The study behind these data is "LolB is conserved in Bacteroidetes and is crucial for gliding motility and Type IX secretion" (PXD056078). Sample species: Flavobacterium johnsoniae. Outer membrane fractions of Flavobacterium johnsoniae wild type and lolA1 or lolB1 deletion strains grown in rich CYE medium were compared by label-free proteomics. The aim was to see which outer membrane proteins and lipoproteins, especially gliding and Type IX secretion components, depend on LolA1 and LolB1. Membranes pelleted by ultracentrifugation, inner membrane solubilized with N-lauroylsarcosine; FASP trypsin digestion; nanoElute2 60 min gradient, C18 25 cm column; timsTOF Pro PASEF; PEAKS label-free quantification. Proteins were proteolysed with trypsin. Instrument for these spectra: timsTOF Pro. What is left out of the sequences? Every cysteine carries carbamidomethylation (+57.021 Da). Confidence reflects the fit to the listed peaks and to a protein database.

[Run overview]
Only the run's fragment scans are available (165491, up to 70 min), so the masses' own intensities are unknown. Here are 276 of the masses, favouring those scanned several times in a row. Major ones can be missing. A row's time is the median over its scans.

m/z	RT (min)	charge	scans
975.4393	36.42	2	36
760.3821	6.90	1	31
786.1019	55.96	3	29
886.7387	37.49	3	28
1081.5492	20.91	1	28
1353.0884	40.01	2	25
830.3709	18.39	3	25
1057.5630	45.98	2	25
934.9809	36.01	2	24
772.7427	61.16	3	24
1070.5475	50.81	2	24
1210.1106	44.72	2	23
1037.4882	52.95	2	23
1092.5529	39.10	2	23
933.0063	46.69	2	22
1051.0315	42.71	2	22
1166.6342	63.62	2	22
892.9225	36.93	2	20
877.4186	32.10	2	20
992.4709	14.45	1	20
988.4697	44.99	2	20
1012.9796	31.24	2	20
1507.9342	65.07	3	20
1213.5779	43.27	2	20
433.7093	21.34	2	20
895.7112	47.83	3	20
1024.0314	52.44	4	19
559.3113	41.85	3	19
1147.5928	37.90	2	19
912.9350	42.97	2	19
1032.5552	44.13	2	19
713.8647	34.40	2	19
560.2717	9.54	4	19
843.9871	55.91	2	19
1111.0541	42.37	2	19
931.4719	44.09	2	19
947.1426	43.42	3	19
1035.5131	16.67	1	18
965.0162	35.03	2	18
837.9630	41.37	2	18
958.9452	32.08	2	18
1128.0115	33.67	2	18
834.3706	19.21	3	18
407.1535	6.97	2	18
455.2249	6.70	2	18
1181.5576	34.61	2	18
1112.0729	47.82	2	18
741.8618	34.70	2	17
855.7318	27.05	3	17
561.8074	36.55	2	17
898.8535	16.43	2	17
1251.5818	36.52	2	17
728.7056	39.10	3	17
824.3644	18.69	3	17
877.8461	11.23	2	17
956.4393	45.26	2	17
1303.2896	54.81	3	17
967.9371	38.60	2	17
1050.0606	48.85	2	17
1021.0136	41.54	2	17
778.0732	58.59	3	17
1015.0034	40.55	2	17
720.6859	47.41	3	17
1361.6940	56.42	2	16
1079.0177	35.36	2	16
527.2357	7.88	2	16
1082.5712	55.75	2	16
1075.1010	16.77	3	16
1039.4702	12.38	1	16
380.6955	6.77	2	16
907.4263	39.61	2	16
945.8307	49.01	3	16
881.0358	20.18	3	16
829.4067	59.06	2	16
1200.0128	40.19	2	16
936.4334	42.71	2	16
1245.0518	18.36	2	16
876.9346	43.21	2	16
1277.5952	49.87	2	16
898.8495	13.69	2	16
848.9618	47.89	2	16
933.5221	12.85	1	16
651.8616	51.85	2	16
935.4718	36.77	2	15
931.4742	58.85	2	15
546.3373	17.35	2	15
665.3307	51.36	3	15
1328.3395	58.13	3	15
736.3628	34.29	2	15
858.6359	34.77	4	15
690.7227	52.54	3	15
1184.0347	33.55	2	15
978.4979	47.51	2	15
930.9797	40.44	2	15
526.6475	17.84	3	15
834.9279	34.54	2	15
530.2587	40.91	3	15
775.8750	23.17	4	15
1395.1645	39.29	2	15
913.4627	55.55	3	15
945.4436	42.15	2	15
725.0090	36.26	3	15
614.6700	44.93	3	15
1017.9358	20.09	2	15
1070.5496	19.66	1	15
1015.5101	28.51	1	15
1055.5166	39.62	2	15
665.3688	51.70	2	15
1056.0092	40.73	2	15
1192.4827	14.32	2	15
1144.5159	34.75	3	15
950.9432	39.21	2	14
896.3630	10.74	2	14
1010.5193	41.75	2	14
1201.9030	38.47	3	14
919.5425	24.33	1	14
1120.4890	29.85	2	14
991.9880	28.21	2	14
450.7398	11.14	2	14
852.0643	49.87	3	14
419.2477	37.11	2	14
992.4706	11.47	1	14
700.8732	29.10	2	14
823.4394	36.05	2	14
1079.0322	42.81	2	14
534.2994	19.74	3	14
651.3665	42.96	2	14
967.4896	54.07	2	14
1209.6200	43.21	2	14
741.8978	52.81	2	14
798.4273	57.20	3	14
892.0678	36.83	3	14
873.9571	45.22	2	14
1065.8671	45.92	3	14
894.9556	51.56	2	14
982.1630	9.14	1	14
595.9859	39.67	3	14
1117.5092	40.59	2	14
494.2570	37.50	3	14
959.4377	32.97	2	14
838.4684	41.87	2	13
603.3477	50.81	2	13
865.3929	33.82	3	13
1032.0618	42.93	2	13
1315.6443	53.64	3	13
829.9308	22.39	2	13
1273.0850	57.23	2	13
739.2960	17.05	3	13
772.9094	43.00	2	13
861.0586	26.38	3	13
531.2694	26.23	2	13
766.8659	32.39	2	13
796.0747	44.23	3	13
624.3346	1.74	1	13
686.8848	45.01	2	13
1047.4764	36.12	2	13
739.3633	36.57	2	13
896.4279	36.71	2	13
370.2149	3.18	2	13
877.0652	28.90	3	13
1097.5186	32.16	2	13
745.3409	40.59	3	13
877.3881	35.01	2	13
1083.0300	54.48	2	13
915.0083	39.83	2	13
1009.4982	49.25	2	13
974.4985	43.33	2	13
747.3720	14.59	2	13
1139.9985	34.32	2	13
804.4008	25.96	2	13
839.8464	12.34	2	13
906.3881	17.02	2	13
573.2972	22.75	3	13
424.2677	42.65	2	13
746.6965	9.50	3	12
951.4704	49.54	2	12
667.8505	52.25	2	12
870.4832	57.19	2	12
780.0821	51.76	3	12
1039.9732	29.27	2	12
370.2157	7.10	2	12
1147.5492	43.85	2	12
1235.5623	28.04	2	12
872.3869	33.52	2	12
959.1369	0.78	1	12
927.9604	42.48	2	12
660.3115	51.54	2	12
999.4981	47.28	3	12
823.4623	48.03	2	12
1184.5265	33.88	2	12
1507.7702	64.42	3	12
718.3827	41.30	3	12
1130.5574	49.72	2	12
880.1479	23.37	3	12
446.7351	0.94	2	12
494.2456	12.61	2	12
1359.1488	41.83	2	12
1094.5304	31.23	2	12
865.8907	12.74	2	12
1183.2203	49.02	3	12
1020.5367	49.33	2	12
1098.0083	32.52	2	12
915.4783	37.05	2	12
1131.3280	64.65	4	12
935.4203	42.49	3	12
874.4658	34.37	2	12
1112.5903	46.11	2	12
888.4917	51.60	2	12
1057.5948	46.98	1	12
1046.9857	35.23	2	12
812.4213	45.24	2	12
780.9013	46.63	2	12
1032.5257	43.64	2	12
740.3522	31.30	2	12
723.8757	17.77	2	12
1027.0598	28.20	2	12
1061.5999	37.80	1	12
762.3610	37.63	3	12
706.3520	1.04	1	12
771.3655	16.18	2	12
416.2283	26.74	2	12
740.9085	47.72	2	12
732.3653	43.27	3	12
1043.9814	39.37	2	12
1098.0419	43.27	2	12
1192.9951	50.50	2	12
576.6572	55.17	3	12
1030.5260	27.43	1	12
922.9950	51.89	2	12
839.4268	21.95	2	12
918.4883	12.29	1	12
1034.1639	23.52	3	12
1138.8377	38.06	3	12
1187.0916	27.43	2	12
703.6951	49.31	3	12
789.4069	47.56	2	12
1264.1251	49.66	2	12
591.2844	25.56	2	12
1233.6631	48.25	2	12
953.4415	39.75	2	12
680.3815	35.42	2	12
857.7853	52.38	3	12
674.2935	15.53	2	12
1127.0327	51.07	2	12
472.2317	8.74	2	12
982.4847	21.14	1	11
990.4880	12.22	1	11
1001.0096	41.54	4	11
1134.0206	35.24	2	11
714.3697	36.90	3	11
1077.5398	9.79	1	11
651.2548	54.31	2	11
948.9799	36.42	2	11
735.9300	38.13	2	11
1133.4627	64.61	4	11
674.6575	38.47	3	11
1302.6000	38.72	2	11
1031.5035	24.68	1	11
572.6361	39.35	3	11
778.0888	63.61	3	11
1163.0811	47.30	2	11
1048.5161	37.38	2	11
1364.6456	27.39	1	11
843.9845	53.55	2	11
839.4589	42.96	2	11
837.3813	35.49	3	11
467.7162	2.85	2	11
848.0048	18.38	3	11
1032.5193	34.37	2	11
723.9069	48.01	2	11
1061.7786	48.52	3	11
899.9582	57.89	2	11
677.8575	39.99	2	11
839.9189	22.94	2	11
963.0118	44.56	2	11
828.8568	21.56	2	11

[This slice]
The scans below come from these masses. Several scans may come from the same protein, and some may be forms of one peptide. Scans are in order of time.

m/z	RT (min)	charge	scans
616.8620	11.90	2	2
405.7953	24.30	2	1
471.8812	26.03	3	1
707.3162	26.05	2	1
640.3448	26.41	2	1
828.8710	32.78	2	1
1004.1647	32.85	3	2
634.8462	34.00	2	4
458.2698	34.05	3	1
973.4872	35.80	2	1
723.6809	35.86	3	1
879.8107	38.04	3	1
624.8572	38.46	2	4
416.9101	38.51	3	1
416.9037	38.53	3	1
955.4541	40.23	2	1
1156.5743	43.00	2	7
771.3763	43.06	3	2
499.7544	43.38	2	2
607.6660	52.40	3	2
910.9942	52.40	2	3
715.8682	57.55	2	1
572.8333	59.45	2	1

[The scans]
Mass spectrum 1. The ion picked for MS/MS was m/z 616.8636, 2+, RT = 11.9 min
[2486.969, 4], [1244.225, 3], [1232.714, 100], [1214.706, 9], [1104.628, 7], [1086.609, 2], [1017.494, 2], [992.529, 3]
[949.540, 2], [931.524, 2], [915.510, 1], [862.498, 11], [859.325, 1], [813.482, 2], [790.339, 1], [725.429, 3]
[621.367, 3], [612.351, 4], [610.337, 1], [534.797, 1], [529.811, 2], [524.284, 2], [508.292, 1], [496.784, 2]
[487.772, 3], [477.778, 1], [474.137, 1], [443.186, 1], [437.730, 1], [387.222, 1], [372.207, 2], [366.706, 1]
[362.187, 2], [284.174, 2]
Matched peaks: 284.17 [y2] | 612.35 [y5] | 725.43 [y6] | 1104.63 [y9] | 508.29 [b4] | 621.37 [b5] | 862.50 [b7] | 949.54 [b8] | 1086.61 [b9] | 366.71 [b6-NH3++] | 931.52 [b8-H2O] | 534.80 [b9-H2O++] | 1232.71 [prec]
Interpretation: KLEHLQISHK
Estimated probability: 99%

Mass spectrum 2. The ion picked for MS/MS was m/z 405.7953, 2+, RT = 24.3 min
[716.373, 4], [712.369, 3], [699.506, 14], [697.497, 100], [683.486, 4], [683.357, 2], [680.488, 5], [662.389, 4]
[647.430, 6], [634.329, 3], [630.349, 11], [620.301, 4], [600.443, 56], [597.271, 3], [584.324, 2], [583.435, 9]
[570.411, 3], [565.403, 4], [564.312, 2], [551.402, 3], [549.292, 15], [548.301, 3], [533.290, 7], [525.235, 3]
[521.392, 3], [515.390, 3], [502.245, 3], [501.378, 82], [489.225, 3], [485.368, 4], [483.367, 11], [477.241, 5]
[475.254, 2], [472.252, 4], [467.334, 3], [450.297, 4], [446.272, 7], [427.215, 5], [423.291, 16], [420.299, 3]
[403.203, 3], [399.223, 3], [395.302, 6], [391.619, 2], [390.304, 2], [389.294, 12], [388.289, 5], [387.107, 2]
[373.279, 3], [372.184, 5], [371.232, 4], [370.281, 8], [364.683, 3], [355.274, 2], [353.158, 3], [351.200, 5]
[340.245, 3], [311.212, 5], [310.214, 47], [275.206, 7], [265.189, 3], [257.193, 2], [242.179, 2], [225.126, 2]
Matched peaks: 275.21 [y2] | 388.29 [y3] | 501.38 [y4] | 600.44 [y5] | 697.50 [y6] | 310.21 [b3] | 423.29 [b4] | 370.28 [y3-H2O] | 483.37 [y4-H2O] | 395.30 [a4]
Interpretation: LPVLIKK
Estimated probability: 95%

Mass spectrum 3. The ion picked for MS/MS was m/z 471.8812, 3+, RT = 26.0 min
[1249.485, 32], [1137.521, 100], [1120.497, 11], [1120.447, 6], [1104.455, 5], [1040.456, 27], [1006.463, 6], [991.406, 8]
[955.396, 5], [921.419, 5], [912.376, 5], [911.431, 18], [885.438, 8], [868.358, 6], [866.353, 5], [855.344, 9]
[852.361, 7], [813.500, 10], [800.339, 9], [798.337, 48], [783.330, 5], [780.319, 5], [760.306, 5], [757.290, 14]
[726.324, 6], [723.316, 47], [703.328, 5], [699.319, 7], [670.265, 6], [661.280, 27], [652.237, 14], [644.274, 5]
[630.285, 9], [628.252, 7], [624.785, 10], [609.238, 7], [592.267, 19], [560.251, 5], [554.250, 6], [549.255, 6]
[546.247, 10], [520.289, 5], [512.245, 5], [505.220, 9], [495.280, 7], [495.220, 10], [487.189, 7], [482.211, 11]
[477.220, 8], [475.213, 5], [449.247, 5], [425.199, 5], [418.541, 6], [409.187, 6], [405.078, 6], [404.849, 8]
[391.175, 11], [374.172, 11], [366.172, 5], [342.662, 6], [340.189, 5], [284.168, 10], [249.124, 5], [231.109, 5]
Matched peaks: 284.17 [y2] | 546.25 [y4] | 661.28 [y5] | 798.34 [y6] | 911.43 [y7] | 1040.46 [y8] | 1137.52 [y9] | 374.17 [b3] | 780.32 [y6-H2O] | 1120.50 [y9-NH3] | 560.25 [y9-H2O++] | 624.79 [y10-H2O++] | 249.12 [a2] | 340.19 [internal PEL] | 495.22 [internal ELHD] | 723.32 [internal PELHDM]
Interpretation: FEPELHDMMHK
Estimated probability: 99%

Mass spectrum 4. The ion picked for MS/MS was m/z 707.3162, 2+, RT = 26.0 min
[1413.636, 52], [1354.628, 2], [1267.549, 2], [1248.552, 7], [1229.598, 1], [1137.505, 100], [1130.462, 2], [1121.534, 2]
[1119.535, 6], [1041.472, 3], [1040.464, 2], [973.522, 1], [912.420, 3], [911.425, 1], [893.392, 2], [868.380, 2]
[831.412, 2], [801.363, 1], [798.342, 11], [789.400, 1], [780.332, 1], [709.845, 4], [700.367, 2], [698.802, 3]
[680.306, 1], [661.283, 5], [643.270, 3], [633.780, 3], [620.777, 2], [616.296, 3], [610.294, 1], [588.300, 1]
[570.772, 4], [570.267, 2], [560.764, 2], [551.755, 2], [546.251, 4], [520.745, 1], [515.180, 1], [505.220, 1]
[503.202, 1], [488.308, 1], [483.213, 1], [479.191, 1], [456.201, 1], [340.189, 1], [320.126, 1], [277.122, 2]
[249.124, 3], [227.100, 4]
Same neutral mass as scan 3, in a different charge state and at about the same time. The peaks in common include scan 3's y4, y5, y6, y7, y8 and y9.
Matched peaks: 546.25 [y4] | 661.28 [y5] | 798.34 [y6] | 911.43 [y7] | 1040.46 [y8] | 520.75 [y8++] | 1137.51 [y9] | 633.78 [y10++] | 277.12 [b2] | 616.30 [b5] | 868.38 [b7] | 1130.46 [b9] | 643.27 [y5-H2O] | 780.33 [y6-H2O] | 1248.55 [y10-H2O] | 249.12 [a2] | 588.30 [a5] | 698.80 [prec-NH3++] | 1413.64 [prec] | 227.10 [internal EP] | 340.19 [internal PEL]
Interpretation: FEPELHDMMHK
Estimated probability: 99%

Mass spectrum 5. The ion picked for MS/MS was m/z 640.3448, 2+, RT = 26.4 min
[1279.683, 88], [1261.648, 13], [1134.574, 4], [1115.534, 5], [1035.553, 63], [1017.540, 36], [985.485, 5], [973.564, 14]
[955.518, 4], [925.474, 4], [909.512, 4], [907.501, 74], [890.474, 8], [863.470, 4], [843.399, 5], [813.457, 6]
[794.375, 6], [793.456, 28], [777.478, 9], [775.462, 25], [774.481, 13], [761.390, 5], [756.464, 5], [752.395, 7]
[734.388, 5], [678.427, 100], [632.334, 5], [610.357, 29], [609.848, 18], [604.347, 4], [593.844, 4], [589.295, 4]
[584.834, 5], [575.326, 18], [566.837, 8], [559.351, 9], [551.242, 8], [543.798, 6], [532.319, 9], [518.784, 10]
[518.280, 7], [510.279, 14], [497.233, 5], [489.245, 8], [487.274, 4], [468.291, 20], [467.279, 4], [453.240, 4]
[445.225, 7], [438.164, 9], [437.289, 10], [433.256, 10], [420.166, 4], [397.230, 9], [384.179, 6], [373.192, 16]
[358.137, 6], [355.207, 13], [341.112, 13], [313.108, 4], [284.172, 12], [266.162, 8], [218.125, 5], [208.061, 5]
Matched peaks: 284.17 [y2] | 355.21 [y3] | 468.29 [y4] | 678.43 [y6] | 793.46 [y7] | 397.23 [y7++] | 907.50 [y8] | 1035.55 [y9] | 518.28 [y9++] | 373.19 [b3] | 925.47 [b8] | 266.16 [y2-H2O] | 890.47 [y8-NH3] | 1017.54 [y9-H2O] | 1279.68 [prec] | 358.14 [internal QND] | 532.32 [internal PLLAH]
Interpretation: MLQNDPLLAHK
Estimated probability: 99%

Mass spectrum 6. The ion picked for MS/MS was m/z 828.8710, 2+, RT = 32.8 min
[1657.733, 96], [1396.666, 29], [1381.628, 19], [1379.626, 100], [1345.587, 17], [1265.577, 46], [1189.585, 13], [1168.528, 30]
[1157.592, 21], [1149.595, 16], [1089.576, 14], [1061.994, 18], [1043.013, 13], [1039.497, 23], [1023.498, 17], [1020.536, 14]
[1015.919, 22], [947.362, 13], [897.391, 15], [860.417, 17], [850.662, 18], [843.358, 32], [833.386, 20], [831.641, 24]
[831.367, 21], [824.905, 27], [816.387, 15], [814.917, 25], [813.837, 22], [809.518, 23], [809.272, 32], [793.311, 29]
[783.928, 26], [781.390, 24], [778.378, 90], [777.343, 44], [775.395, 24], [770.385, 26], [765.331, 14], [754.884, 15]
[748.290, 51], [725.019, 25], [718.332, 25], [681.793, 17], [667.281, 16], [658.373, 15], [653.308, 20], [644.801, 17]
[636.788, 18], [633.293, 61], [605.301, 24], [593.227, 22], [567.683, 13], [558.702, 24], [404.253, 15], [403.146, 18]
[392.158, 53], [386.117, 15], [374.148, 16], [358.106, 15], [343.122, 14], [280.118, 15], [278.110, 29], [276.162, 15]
Matched peaks: 276.16 [y2] | 778.38 [y6] | 1039.50 [y8] | 1168.53 [y9] | 1265.58 [y10] | 633.29 [y10++] | 1379.63 [y11] | 278.11 [b2] | 392.16 [b3] | 765.33 [b6] | 681.79 [y11-NH3++] | 374.15 [b3-H2O] | 748.29 [b6-NH3]
Interpretation: NYNPEFNPEFETR
Estimated probability: 99%

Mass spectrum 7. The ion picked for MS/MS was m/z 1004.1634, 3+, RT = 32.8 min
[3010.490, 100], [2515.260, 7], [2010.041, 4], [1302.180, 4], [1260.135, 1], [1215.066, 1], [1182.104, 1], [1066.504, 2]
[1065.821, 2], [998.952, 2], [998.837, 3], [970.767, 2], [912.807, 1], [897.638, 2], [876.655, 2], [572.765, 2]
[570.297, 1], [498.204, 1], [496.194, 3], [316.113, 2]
Matched peaks: no assignments
Interpretation: not identified

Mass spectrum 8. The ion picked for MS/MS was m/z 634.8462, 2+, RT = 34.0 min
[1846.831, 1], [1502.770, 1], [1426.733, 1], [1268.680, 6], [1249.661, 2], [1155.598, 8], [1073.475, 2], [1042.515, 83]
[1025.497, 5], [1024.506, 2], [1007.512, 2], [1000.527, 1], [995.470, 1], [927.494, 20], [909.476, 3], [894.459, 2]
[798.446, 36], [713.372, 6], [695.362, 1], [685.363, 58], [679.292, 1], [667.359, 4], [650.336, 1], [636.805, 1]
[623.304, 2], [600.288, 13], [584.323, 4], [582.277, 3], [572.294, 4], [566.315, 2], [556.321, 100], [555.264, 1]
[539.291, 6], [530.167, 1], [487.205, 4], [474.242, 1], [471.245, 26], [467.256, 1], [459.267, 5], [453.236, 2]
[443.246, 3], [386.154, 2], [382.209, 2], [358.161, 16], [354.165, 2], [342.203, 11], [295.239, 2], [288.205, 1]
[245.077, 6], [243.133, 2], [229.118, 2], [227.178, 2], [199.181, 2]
Matched peaks: 288.21 [y2] | 459.27 [y4] | 556.32 [y5] | 685.36 [y6] | 798.45 [y7] | 927.49 [y8] | 1042.52 [y9] | 1155.60 [y10] | 227.18 [b2] | 342.20 [b3] | 471.25 [b4] | 584.32 [b5] | 713.37 [b6] | 539.29 [y5-NH3] | 667.36 [y6-H2O] | 909.48 [y8-H2O] | 1024.51 [y9-H2O] | 1025.50 [y9-NH3] | 453.24 [b4-H2O] | 566.32 [b5-H2O] | 695.36 [b6-H2O] | 199.18 [a2] | 1268.68 [prec] | 229.12 [internal ID] | 243.13 [internal EL] | 245.08 [internal DE] | 358.16 [internal IDE] | 382.21 [internal PGNL] | 487.21 [internal DELE]
Interpretation: IIDELEPGNLR
Estimated probability: 99%

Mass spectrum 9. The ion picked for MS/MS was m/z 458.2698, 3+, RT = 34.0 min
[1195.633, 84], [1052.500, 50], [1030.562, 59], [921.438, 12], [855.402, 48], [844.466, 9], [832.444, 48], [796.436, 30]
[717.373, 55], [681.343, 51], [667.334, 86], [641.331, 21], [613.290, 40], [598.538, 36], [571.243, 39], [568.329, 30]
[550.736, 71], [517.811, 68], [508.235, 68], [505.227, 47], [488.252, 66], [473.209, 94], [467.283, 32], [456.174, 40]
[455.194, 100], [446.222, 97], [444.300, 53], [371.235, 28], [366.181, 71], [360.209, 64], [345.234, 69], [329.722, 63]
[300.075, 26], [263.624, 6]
Matched peaks: no assignments
Interpretation: no confident match

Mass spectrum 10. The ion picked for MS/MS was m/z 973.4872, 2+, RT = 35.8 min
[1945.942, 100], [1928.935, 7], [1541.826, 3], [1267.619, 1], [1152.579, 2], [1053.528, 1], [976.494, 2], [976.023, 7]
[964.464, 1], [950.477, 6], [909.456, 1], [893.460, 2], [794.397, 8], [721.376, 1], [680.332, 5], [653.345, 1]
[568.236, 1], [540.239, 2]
Matched peaks: 794.40 [y7] | 893.46 [y8] | 950.48 [y9] | 909.46 [y16++] | 568.24 [b5] | 1152.58 [b11] | 964.46 [prec-H2O++] | 1945.94 [prec]
Interpretation: AGEFYIDSLGVNPNHQGK
Estimated probability: 90%

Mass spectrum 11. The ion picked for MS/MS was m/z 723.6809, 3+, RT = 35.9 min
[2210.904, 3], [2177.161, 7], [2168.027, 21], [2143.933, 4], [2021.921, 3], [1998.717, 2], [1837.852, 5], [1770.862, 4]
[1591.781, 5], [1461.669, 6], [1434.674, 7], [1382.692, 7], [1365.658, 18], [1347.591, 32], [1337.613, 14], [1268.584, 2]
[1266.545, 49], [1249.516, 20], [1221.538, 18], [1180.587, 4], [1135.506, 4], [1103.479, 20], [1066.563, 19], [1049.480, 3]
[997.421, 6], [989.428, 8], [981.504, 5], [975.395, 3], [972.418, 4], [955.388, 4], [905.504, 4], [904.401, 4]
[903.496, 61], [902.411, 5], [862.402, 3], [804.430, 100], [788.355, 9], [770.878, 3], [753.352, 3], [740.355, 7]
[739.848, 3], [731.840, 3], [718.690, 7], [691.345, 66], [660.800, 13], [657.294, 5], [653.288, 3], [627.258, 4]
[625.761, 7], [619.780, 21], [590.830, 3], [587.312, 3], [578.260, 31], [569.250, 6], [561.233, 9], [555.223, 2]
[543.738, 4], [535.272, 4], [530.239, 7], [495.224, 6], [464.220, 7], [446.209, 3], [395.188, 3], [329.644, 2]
Matched peaks: 464.22 [y4] | 578.26 [y5] | 691.35 [y6] | 804.43 [y7] | 903.50 [y8] | 1066.56 [y9] | 1180.59 [y10] | 446.21 [b4] | 561.23 [b5] | 788.36 [b7] | 902.41 [b8] | 989.43 [b9] | 495.22 [b9++] | 1103.48 [b10] | 1266.55 [b11] | 739.85 [b13++] | 1591.78 [b14] | 657.29 [b6-NH3] | 972.42 [b9-NH3] | 543.74 [b10-NH3++] | 1249.52 [b11-NH3] | 1347.59 [b12-H2O] | 1461.67 [b13-NH3]
Interpretation: MKDADINNSNYVILNMGEK
Estimated probability: 99%

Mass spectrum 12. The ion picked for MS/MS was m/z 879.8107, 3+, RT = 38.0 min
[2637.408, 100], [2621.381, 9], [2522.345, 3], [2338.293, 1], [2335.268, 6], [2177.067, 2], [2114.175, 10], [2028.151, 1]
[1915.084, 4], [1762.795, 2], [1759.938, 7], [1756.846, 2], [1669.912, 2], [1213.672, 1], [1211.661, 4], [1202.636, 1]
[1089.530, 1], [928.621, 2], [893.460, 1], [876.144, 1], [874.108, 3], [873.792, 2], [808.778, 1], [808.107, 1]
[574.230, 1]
Matched peaks: 928.62 [y8] | 1915.08 [y17] | 2028.15 [y18] | 2335.27 [y21] | 1211.66 [y22++] | 808.11 [y22+++] | 1089.53 [b20++] | 1202.64 [y22-H2O++] | 873.79 [prec-H2O+++] | 2637.41 [prec]
Interpretation: NTSGYSIGVEKVEETDKNIIITVK
Estimated probability: 90%

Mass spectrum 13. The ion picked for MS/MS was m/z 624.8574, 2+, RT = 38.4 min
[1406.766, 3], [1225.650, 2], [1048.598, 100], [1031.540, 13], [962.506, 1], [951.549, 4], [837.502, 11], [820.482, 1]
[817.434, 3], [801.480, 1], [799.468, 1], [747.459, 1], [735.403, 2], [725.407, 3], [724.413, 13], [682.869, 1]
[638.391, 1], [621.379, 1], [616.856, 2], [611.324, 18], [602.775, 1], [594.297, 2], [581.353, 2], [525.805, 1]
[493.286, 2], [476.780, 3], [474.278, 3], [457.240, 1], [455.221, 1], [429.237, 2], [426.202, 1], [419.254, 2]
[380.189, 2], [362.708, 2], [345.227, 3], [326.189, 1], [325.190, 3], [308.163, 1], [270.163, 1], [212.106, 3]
Matched peaks: 345.23 [y3] | 474.28 [y4] | 611.32 [y5] | 724.41 [y6] | 362.71 [y6++] | 837.50 [y7] | 419.25 [y7++] | 951.55 [y8] | 1048.60 [y9] | 581.35 [y10++] | 638.39 [b6] | 457.24 [y4-NH3] | 594.30 [y5-NH3] | 820.48 [y7-NH3] | 212.11 [internal PN] | 325.19 [internal IPN]
Interpretation: SIPNILHEIGR
Estimated probability: 99%

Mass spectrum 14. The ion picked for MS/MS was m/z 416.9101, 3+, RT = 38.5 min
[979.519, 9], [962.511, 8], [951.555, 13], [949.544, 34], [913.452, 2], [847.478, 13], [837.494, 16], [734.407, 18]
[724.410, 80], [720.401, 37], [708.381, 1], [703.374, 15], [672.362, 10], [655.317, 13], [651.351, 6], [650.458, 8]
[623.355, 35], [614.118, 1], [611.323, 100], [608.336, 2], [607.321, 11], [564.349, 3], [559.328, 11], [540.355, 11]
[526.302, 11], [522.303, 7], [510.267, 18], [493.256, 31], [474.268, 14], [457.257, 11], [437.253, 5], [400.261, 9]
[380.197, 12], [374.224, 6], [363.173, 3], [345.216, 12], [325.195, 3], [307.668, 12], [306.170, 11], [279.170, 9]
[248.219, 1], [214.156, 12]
The same neutral mass as scan 13, at another charge and at about the same time. The peaks in common include that scan's y4, y5, y6, y7 and y8.
Matched peaks: 474.27 [y4] | 611.32 [y5] | 306.17 [y5++] | 724.41 [y6] | 837.49 [y7] | 951.56 [y8]
Interpretation: SIPNILHEIGR
Estimated probability: 98%

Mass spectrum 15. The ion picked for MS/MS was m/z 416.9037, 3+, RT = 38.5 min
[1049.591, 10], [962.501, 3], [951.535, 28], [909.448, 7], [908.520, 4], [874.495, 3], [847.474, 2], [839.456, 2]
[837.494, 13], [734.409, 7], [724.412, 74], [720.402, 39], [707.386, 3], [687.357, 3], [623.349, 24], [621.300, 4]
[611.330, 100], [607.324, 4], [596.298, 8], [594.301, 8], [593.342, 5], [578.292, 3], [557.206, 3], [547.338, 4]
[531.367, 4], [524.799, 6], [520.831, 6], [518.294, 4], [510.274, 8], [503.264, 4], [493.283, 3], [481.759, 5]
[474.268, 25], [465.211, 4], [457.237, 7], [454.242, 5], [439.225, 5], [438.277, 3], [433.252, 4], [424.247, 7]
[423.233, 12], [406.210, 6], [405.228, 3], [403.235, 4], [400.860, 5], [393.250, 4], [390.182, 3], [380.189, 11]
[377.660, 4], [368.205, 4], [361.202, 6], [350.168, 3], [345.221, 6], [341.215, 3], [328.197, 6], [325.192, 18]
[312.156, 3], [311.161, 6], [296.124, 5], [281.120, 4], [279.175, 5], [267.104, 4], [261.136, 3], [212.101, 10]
Same neutral mass as scan 13, at another charge and at about the same time. The peaks in common include scan 13's y3, y4, y5, y6, y7 and y8.
Matched peaks: 345.22 [y3] | 474.27 [y4] | 611.33 [y5] | 724.41 [y6] | 837.49 [y7] | 951.54 [y8] | 524.80 [y9++] | 328.20 [y3-NH3] | 457.24 [y4-NH3] | 594.30 [y5-NH3] | 707.39 [y6-NH3] | 212.10 [internal PN]
Interpretation: SIPNILHEIGR
Estimated probability: 90%

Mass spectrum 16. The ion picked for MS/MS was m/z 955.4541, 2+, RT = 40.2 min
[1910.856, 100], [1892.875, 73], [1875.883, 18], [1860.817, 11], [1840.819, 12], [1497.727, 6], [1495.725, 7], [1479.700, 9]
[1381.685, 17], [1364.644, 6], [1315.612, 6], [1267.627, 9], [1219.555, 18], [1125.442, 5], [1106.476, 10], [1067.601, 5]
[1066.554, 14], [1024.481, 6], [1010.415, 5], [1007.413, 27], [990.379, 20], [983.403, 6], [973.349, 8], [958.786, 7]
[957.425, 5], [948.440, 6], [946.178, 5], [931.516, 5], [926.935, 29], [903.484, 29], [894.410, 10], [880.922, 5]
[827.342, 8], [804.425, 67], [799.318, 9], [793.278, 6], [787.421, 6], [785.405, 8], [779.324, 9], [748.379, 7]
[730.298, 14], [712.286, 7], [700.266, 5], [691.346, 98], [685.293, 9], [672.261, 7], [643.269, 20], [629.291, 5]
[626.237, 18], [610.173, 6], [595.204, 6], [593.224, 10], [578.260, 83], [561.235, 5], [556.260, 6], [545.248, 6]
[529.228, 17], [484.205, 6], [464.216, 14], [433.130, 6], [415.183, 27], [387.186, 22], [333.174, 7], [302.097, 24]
Relative to scan 11, this peptide measures about 259.13 Da lighter. Recurring here: scan 11's y4, y5, y6, y7, y8 and y9. Moved by the same mass: scan 11's b5 to 302.10 (b3 here), b7 to 529.23 (b5 here), b8 to 643.27 (b6 here), b9 to 730.30 (b7 here), b11 to 1007.41 (b9 here).
Matched peaks: 333.17 [y3] | 464.22 [y4] | 578.26 [y5] | 691.35 [y6] | 804.43 [y7] | 903.48 [y8] | 1066.55 [y9] | 1267.63 [y11] | 1381.69 [y12] | 1495.73 [y13] | 748.38 [y13++] | 302.10 [b3] | 415.18 [b4] | 529.23 [b5] | 643.27 [b6] | 730.30 [b7] | 1007.41 [b9] | 1106.48 [b10] | 1219.56 [b11] | 561.24 [y5-NH3] | 1364.64 [y12-NH3] | 626.24 [b6-NH3] | 712.29 [b7-H2O] | 990.38 [b9-NH3] | 1315.61 [b12-NH3] | 387.19 [a4]
Interpretation: DADINNSNYVILNMGEK
Estimated probability: 99%

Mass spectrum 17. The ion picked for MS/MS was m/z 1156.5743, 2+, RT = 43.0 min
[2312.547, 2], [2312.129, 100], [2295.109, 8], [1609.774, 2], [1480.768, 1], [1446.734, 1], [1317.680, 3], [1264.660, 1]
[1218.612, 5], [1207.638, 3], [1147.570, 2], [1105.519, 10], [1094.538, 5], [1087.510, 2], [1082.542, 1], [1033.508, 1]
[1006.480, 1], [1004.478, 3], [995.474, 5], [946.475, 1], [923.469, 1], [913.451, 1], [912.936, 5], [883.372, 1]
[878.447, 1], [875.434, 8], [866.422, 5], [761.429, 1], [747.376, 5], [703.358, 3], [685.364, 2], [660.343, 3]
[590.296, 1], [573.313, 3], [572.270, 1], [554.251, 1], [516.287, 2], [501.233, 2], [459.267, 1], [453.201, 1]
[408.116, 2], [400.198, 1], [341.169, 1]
Matched peaks: 459.27 [y4] | 516.29 [y5] | 573.31 [y6] | 660.34 [y7] | 747.38 [y8] | 875.43 [y9] | 1004.48 [y10] | 1105.52 [y11] | 1218.61 [y12] | 1317.68 [y13] | 1446.73 [y14] | 1609.77 [y15] | 703.36 [b8] | 866.42 [b9] | 995.47 [b10] | 1094.54 [b11] | 1207.64 [b12] | 1087.51 [y11-H2O] | 501.23 [b6-H2O] | 572.27 [b7-H2O] | 685.36 [b8-H2O] | 1147.57 [prec-H2O++] | 2312.13 [prec]
Interpretation: TAASSTALYEVLTEQSSGGGNIR
Estimated probability: 99%

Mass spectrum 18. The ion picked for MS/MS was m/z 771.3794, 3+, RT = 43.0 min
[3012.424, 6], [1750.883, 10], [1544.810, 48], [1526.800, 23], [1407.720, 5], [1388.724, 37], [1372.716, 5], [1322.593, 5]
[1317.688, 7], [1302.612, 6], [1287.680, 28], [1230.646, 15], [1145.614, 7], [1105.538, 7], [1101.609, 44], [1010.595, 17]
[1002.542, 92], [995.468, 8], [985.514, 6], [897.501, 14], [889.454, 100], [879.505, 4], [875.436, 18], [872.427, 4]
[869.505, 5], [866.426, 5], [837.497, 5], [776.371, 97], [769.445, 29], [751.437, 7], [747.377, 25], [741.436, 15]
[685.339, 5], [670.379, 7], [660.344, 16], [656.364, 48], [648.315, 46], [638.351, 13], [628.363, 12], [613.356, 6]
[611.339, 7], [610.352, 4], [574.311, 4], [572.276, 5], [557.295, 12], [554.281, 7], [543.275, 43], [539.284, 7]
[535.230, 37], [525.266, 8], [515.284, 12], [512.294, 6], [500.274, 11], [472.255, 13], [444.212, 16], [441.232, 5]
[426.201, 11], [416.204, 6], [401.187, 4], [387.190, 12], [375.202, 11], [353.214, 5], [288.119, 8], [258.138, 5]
Same neutral mass as scan 17, at another charge and at about the same time. The peaks in common include scan 17's b9, b10, y7, y8, y9, y11 and y13.
Matched peaks: 660.34 [y7] | 747.38 [y8] | 875.44 [y9] | 1105.54 [y11] | 1317.69 [y13] | 866.43 [b9] | 995.47 [b10] | 572.28 [b7-H2O]
Interpretation: TAASSTALYEVLTEQSSGGGNIR
Estimated probability: 90%

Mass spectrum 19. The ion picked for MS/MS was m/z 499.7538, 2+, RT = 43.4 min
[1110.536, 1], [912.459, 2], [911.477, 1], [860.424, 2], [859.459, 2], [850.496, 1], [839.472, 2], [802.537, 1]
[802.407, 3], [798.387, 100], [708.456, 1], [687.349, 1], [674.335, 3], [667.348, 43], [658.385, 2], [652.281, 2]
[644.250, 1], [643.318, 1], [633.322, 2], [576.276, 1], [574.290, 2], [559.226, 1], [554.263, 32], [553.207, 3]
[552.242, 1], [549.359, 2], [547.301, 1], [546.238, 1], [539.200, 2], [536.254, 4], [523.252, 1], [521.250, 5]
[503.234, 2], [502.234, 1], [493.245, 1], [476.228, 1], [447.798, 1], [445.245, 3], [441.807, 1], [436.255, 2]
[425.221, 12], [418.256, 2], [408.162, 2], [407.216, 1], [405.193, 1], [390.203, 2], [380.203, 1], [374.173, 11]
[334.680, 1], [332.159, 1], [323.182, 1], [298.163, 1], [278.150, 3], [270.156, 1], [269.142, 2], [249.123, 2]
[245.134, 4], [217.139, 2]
Matched peaks: 278.15 [y2] | 425.22 [y3] | 554.26 [y4] | 667.35 [y5] | 798.39 [y6] | 911.48 [y7] | 332.16 [b3] | 445.25 [b4] | 574.29 [b5] | 536.25 [y4-H2O] | 374.17 [internal MIE] | 390.20 [internal IEF]
Interpretation: SLMIEFMK
Estimated probability: 99%

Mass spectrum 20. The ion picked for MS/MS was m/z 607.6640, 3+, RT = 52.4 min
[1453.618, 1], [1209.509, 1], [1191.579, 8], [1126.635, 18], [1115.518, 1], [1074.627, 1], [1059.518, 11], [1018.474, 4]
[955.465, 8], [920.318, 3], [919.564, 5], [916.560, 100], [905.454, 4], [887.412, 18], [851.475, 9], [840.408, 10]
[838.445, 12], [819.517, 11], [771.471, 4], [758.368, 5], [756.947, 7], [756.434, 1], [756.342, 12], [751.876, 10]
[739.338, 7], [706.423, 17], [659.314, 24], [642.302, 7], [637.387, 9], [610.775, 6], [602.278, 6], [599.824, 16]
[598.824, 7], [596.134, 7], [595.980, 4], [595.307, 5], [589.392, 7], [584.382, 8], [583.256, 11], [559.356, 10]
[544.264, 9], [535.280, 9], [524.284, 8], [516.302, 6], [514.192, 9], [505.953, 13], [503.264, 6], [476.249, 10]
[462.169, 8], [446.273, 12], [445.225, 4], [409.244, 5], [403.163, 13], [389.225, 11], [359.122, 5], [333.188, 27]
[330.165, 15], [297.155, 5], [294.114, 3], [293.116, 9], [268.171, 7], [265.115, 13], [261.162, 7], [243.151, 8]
Matched peaks: 333.19 [y2] | 446.27 [y3] | 559.36 [y4] | 706.42 [y5] | 916.56 [y7] | 403.16 [b3-H2O] | 659.31 [b5-H2O] | 265.12 [a2]
Interpretation: EYQQKPMPLFLLWK
Estimated probability: 99%

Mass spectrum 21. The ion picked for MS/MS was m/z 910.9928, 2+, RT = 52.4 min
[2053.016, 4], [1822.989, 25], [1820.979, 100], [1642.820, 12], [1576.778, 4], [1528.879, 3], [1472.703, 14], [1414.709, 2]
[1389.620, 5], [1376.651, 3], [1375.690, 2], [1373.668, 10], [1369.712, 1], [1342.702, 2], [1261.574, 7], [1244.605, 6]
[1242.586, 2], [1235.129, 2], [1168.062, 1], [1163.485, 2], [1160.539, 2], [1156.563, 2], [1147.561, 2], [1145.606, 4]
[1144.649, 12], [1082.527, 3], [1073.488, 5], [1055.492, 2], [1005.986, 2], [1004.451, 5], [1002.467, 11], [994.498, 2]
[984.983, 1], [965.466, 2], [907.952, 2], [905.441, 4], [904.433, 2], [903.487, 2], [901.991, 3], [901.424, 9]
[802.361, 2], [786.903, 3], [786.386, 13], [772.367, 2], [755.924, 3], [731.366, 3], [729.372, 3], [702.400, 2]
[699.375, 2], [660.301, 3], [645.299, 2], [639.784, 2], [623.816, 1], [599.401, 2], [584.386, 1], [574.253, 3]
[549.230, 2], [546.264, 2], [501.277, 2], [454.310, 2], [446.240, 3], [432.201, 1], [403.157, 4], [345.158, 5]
Matched peaks: 1144.65 [y9] | 1528.88 [y12] | 549.23 [b4] | 1002.47 [b8] | 1375.69 [b11] | 403.16 [b3-H2O] | 660.30 [b5-NH3] | 1244.61 [b10-H2O] | 901.99 [prec-H2O++] | 1820.98 [prec]
Interpretation: EYQQKPMPLFLLWK
Estimated probability: 90%
Another precursor seems to contribute: NMVTGAAQMDGAILVVAATDGPM(+15.99)PQTR [z=3] - 345.16 [b3] | 501.28 [y4] | 645.30 [b7] | 1160.54 [y11] | 1642.82 [b17]

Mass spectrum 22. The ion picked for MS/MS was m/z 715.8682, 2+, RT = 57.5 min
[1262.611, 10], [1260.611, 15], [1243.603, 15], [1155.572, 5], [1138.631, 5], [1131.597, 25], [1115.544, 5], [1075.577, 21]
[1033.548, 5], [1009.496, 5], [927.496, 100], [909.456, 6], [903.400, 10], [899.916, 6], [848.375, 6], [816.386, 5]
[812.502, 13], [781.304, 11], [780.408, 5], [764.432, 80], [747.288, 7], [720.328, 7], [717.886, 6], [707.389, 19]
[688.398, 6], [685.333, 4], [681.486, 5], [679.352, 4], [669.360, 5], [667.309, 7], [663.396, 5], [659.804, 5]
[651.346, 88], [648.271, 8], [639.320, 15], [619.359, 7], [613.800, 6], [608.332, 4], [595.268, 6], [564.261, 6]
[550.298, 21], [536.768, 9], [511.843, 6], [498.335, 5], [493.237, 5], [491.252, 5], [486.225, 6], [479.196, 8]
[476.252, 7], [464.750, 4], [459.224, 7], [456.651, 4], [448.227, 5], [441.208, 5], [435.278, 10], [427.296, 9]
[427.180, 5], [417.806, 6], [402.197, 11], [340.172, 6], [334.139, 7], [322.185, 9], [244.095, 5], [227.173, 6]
Matched peaks: 322.19 [y2] | 435.28 [y3] | 550.30 [y4] | 651.35 [y5] | 764.43 [y6] | 927.50 [y7] | 1131.60 [y9] | 1260.61 [y10] | 667.31 [b6] | 780.41 [b7] | 1243.60 [y10-NH3] | 486.23 [b5-H2O] | 334.14 [internal EGF]
Interpretation: GIEGFYLTDLFR
Estimated probability: 99%

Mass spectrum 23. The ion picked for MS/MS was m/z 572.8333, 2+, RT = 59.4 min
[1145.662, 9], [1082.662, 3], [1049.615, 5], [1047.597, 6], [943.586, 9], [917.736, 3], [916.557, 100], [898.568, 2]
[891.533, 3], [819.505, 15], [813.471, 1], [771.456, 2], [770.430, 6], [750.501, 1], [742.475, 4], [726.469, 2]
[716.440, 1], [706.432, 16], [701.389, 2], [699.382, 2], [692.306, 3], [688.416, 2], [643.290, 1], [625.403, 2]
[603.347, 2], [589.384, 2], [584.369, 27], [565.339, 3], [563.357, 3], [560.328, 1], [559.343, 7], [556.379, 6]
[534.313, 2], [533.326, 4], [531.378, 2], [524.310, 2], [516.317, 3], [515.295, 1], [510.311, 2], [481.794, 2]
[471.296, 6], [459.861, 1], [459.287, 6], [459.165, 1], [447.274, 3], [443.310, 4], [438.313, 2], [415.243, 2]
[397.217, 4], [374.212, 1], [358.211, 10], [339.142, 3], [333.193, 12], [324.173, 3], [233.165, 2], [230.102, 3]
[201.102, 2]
Relative to scan 20, the neutral mass is about 676.32 Da lighter. The peaks in common include that scan's y2, y5 and y7.
Matched peaks: 333.19 [y2] | 706.43 [y5] | 819.51 [y6] | 916.56 [y7] | 1047.60 [y8] | 524.31 [y8++] | 699.38 [b6] | 201.10 [a2] | 358.21 [internal PLF] | 471.30 [internal PLFL]
Interpretation: PMPLFLLWK
Estimated probability: 99%

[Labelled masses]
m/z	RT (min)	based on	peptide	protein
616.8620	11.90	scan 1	KLEHLQISHK	Ribosomal protein S18 acetylase RimI (A0A1M5MRB8)
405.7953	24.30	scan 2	LPVLIKK	Phospholipid/glycerol acyltransferase (A5FLQ1)
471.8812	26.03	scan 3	FEPELHDMMHK	Phospholipid/glycerol acyltransferase (A5FLQ1)
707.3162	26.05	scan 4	FEPELHDMMHK	Phospholipid/glycerol acyltransferase (A5FLQ1)
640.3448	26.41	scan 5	MLQNDPLLAHK	PrcB C-terminal (A0A1M6XRW0)
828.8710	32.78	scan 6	NYNPEFNPEFETR	Ribosomal protein S18 acetylase RimI (A0A1M5MRB8)
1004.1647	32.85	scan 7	unknown	-
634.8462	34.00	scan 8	IIDELEPGNLR	Phospholipid/glycerol acyltransferase (A5FLQ1)
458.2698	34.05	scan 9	unknown	-
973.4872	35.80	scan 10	AGEFYIDSLGVNPNHQGK	Ribosomal protein S18 acetylase RimI (A0A1M5MRB8)
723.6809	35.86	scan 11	MKDADINNSNYVILNMGEK	PrcB C-terminal (A0A1M6XRW0)
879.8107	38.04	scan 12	NTSGYSIGVEKVEETDKNIIITVK	PrcB C-terminal (A0A1M6XRW0)
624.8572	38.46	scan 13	SIPNILHEIGR	Phospholipid/glycerol acyltransferase (A5FLQ1)
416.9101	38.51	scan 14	SIPNILHEIGR	Phospholipid/glycerol acyltransferase (A5FLQ1)
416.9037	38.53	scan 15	SIPNILHEIGR	Phospholipid/glycerol acyltransferase (A5FLQ1)
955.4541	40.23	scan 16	DADINNSNYVILNMGEK	PrcB C-terminal (A0A1M6XRW0)
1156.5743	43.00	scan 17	TAASSTALYEVLTEQSSGGGNIR	PrcB C-terminal (A0A1M6XRW0)
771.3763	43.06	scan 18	TAASSTALYEVLTEQSSGGGNIR	PrcB C-terminal (A0A1M6XRW0)
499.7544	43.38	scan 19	SLMIEFMK	Phospholipid/glycerol acyltransferase (A5FLQ1)
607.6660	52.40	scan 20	EYQQKPMPLFLLWK	Phospholipid/glycerol acyltransferase (A5FLQ1)
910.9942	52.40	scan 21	EYQQKPMPLFLLWK	Phospholipid/glycerol acyltransferase (A5FLQ1)
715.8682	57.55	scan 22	GIEGFYLTDLFR	Phospholipid/glycerol acyltransferase (A5FLQ1)
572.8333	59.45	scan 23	PMPLFLLWK	Phospholipid/glycerol acyltransferase (A5FLQ1)

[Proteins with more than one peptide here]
- Scans 1, 6 and 10: 3 peptides of Ribosomal protein S18 acetylase RimI (SAMN05444388_104275, A0A1M5MRB8). These scans cover residues 93-123 and 177-186 of its 186 residues.
- Scans 2, 3, 4, 8, 13, 14, 15, 19, 20, 21, 22 and 23: 8 peptides of Phospholipid/glycerol acyltransferase (Fjoh_0833, A5FLQ1). These scans cover residues 331-341, 397-419, 431-444, 475-482 and 526-543 of its 600 residues.
- Scans 5, 11, 12, 16, 17 and 18: 5 peptides of PrcB C-terminal (SAMN05444388_10249, A0A1M6XRW0). These scans cover residues 21-43 and 56-109 of its 141 residues.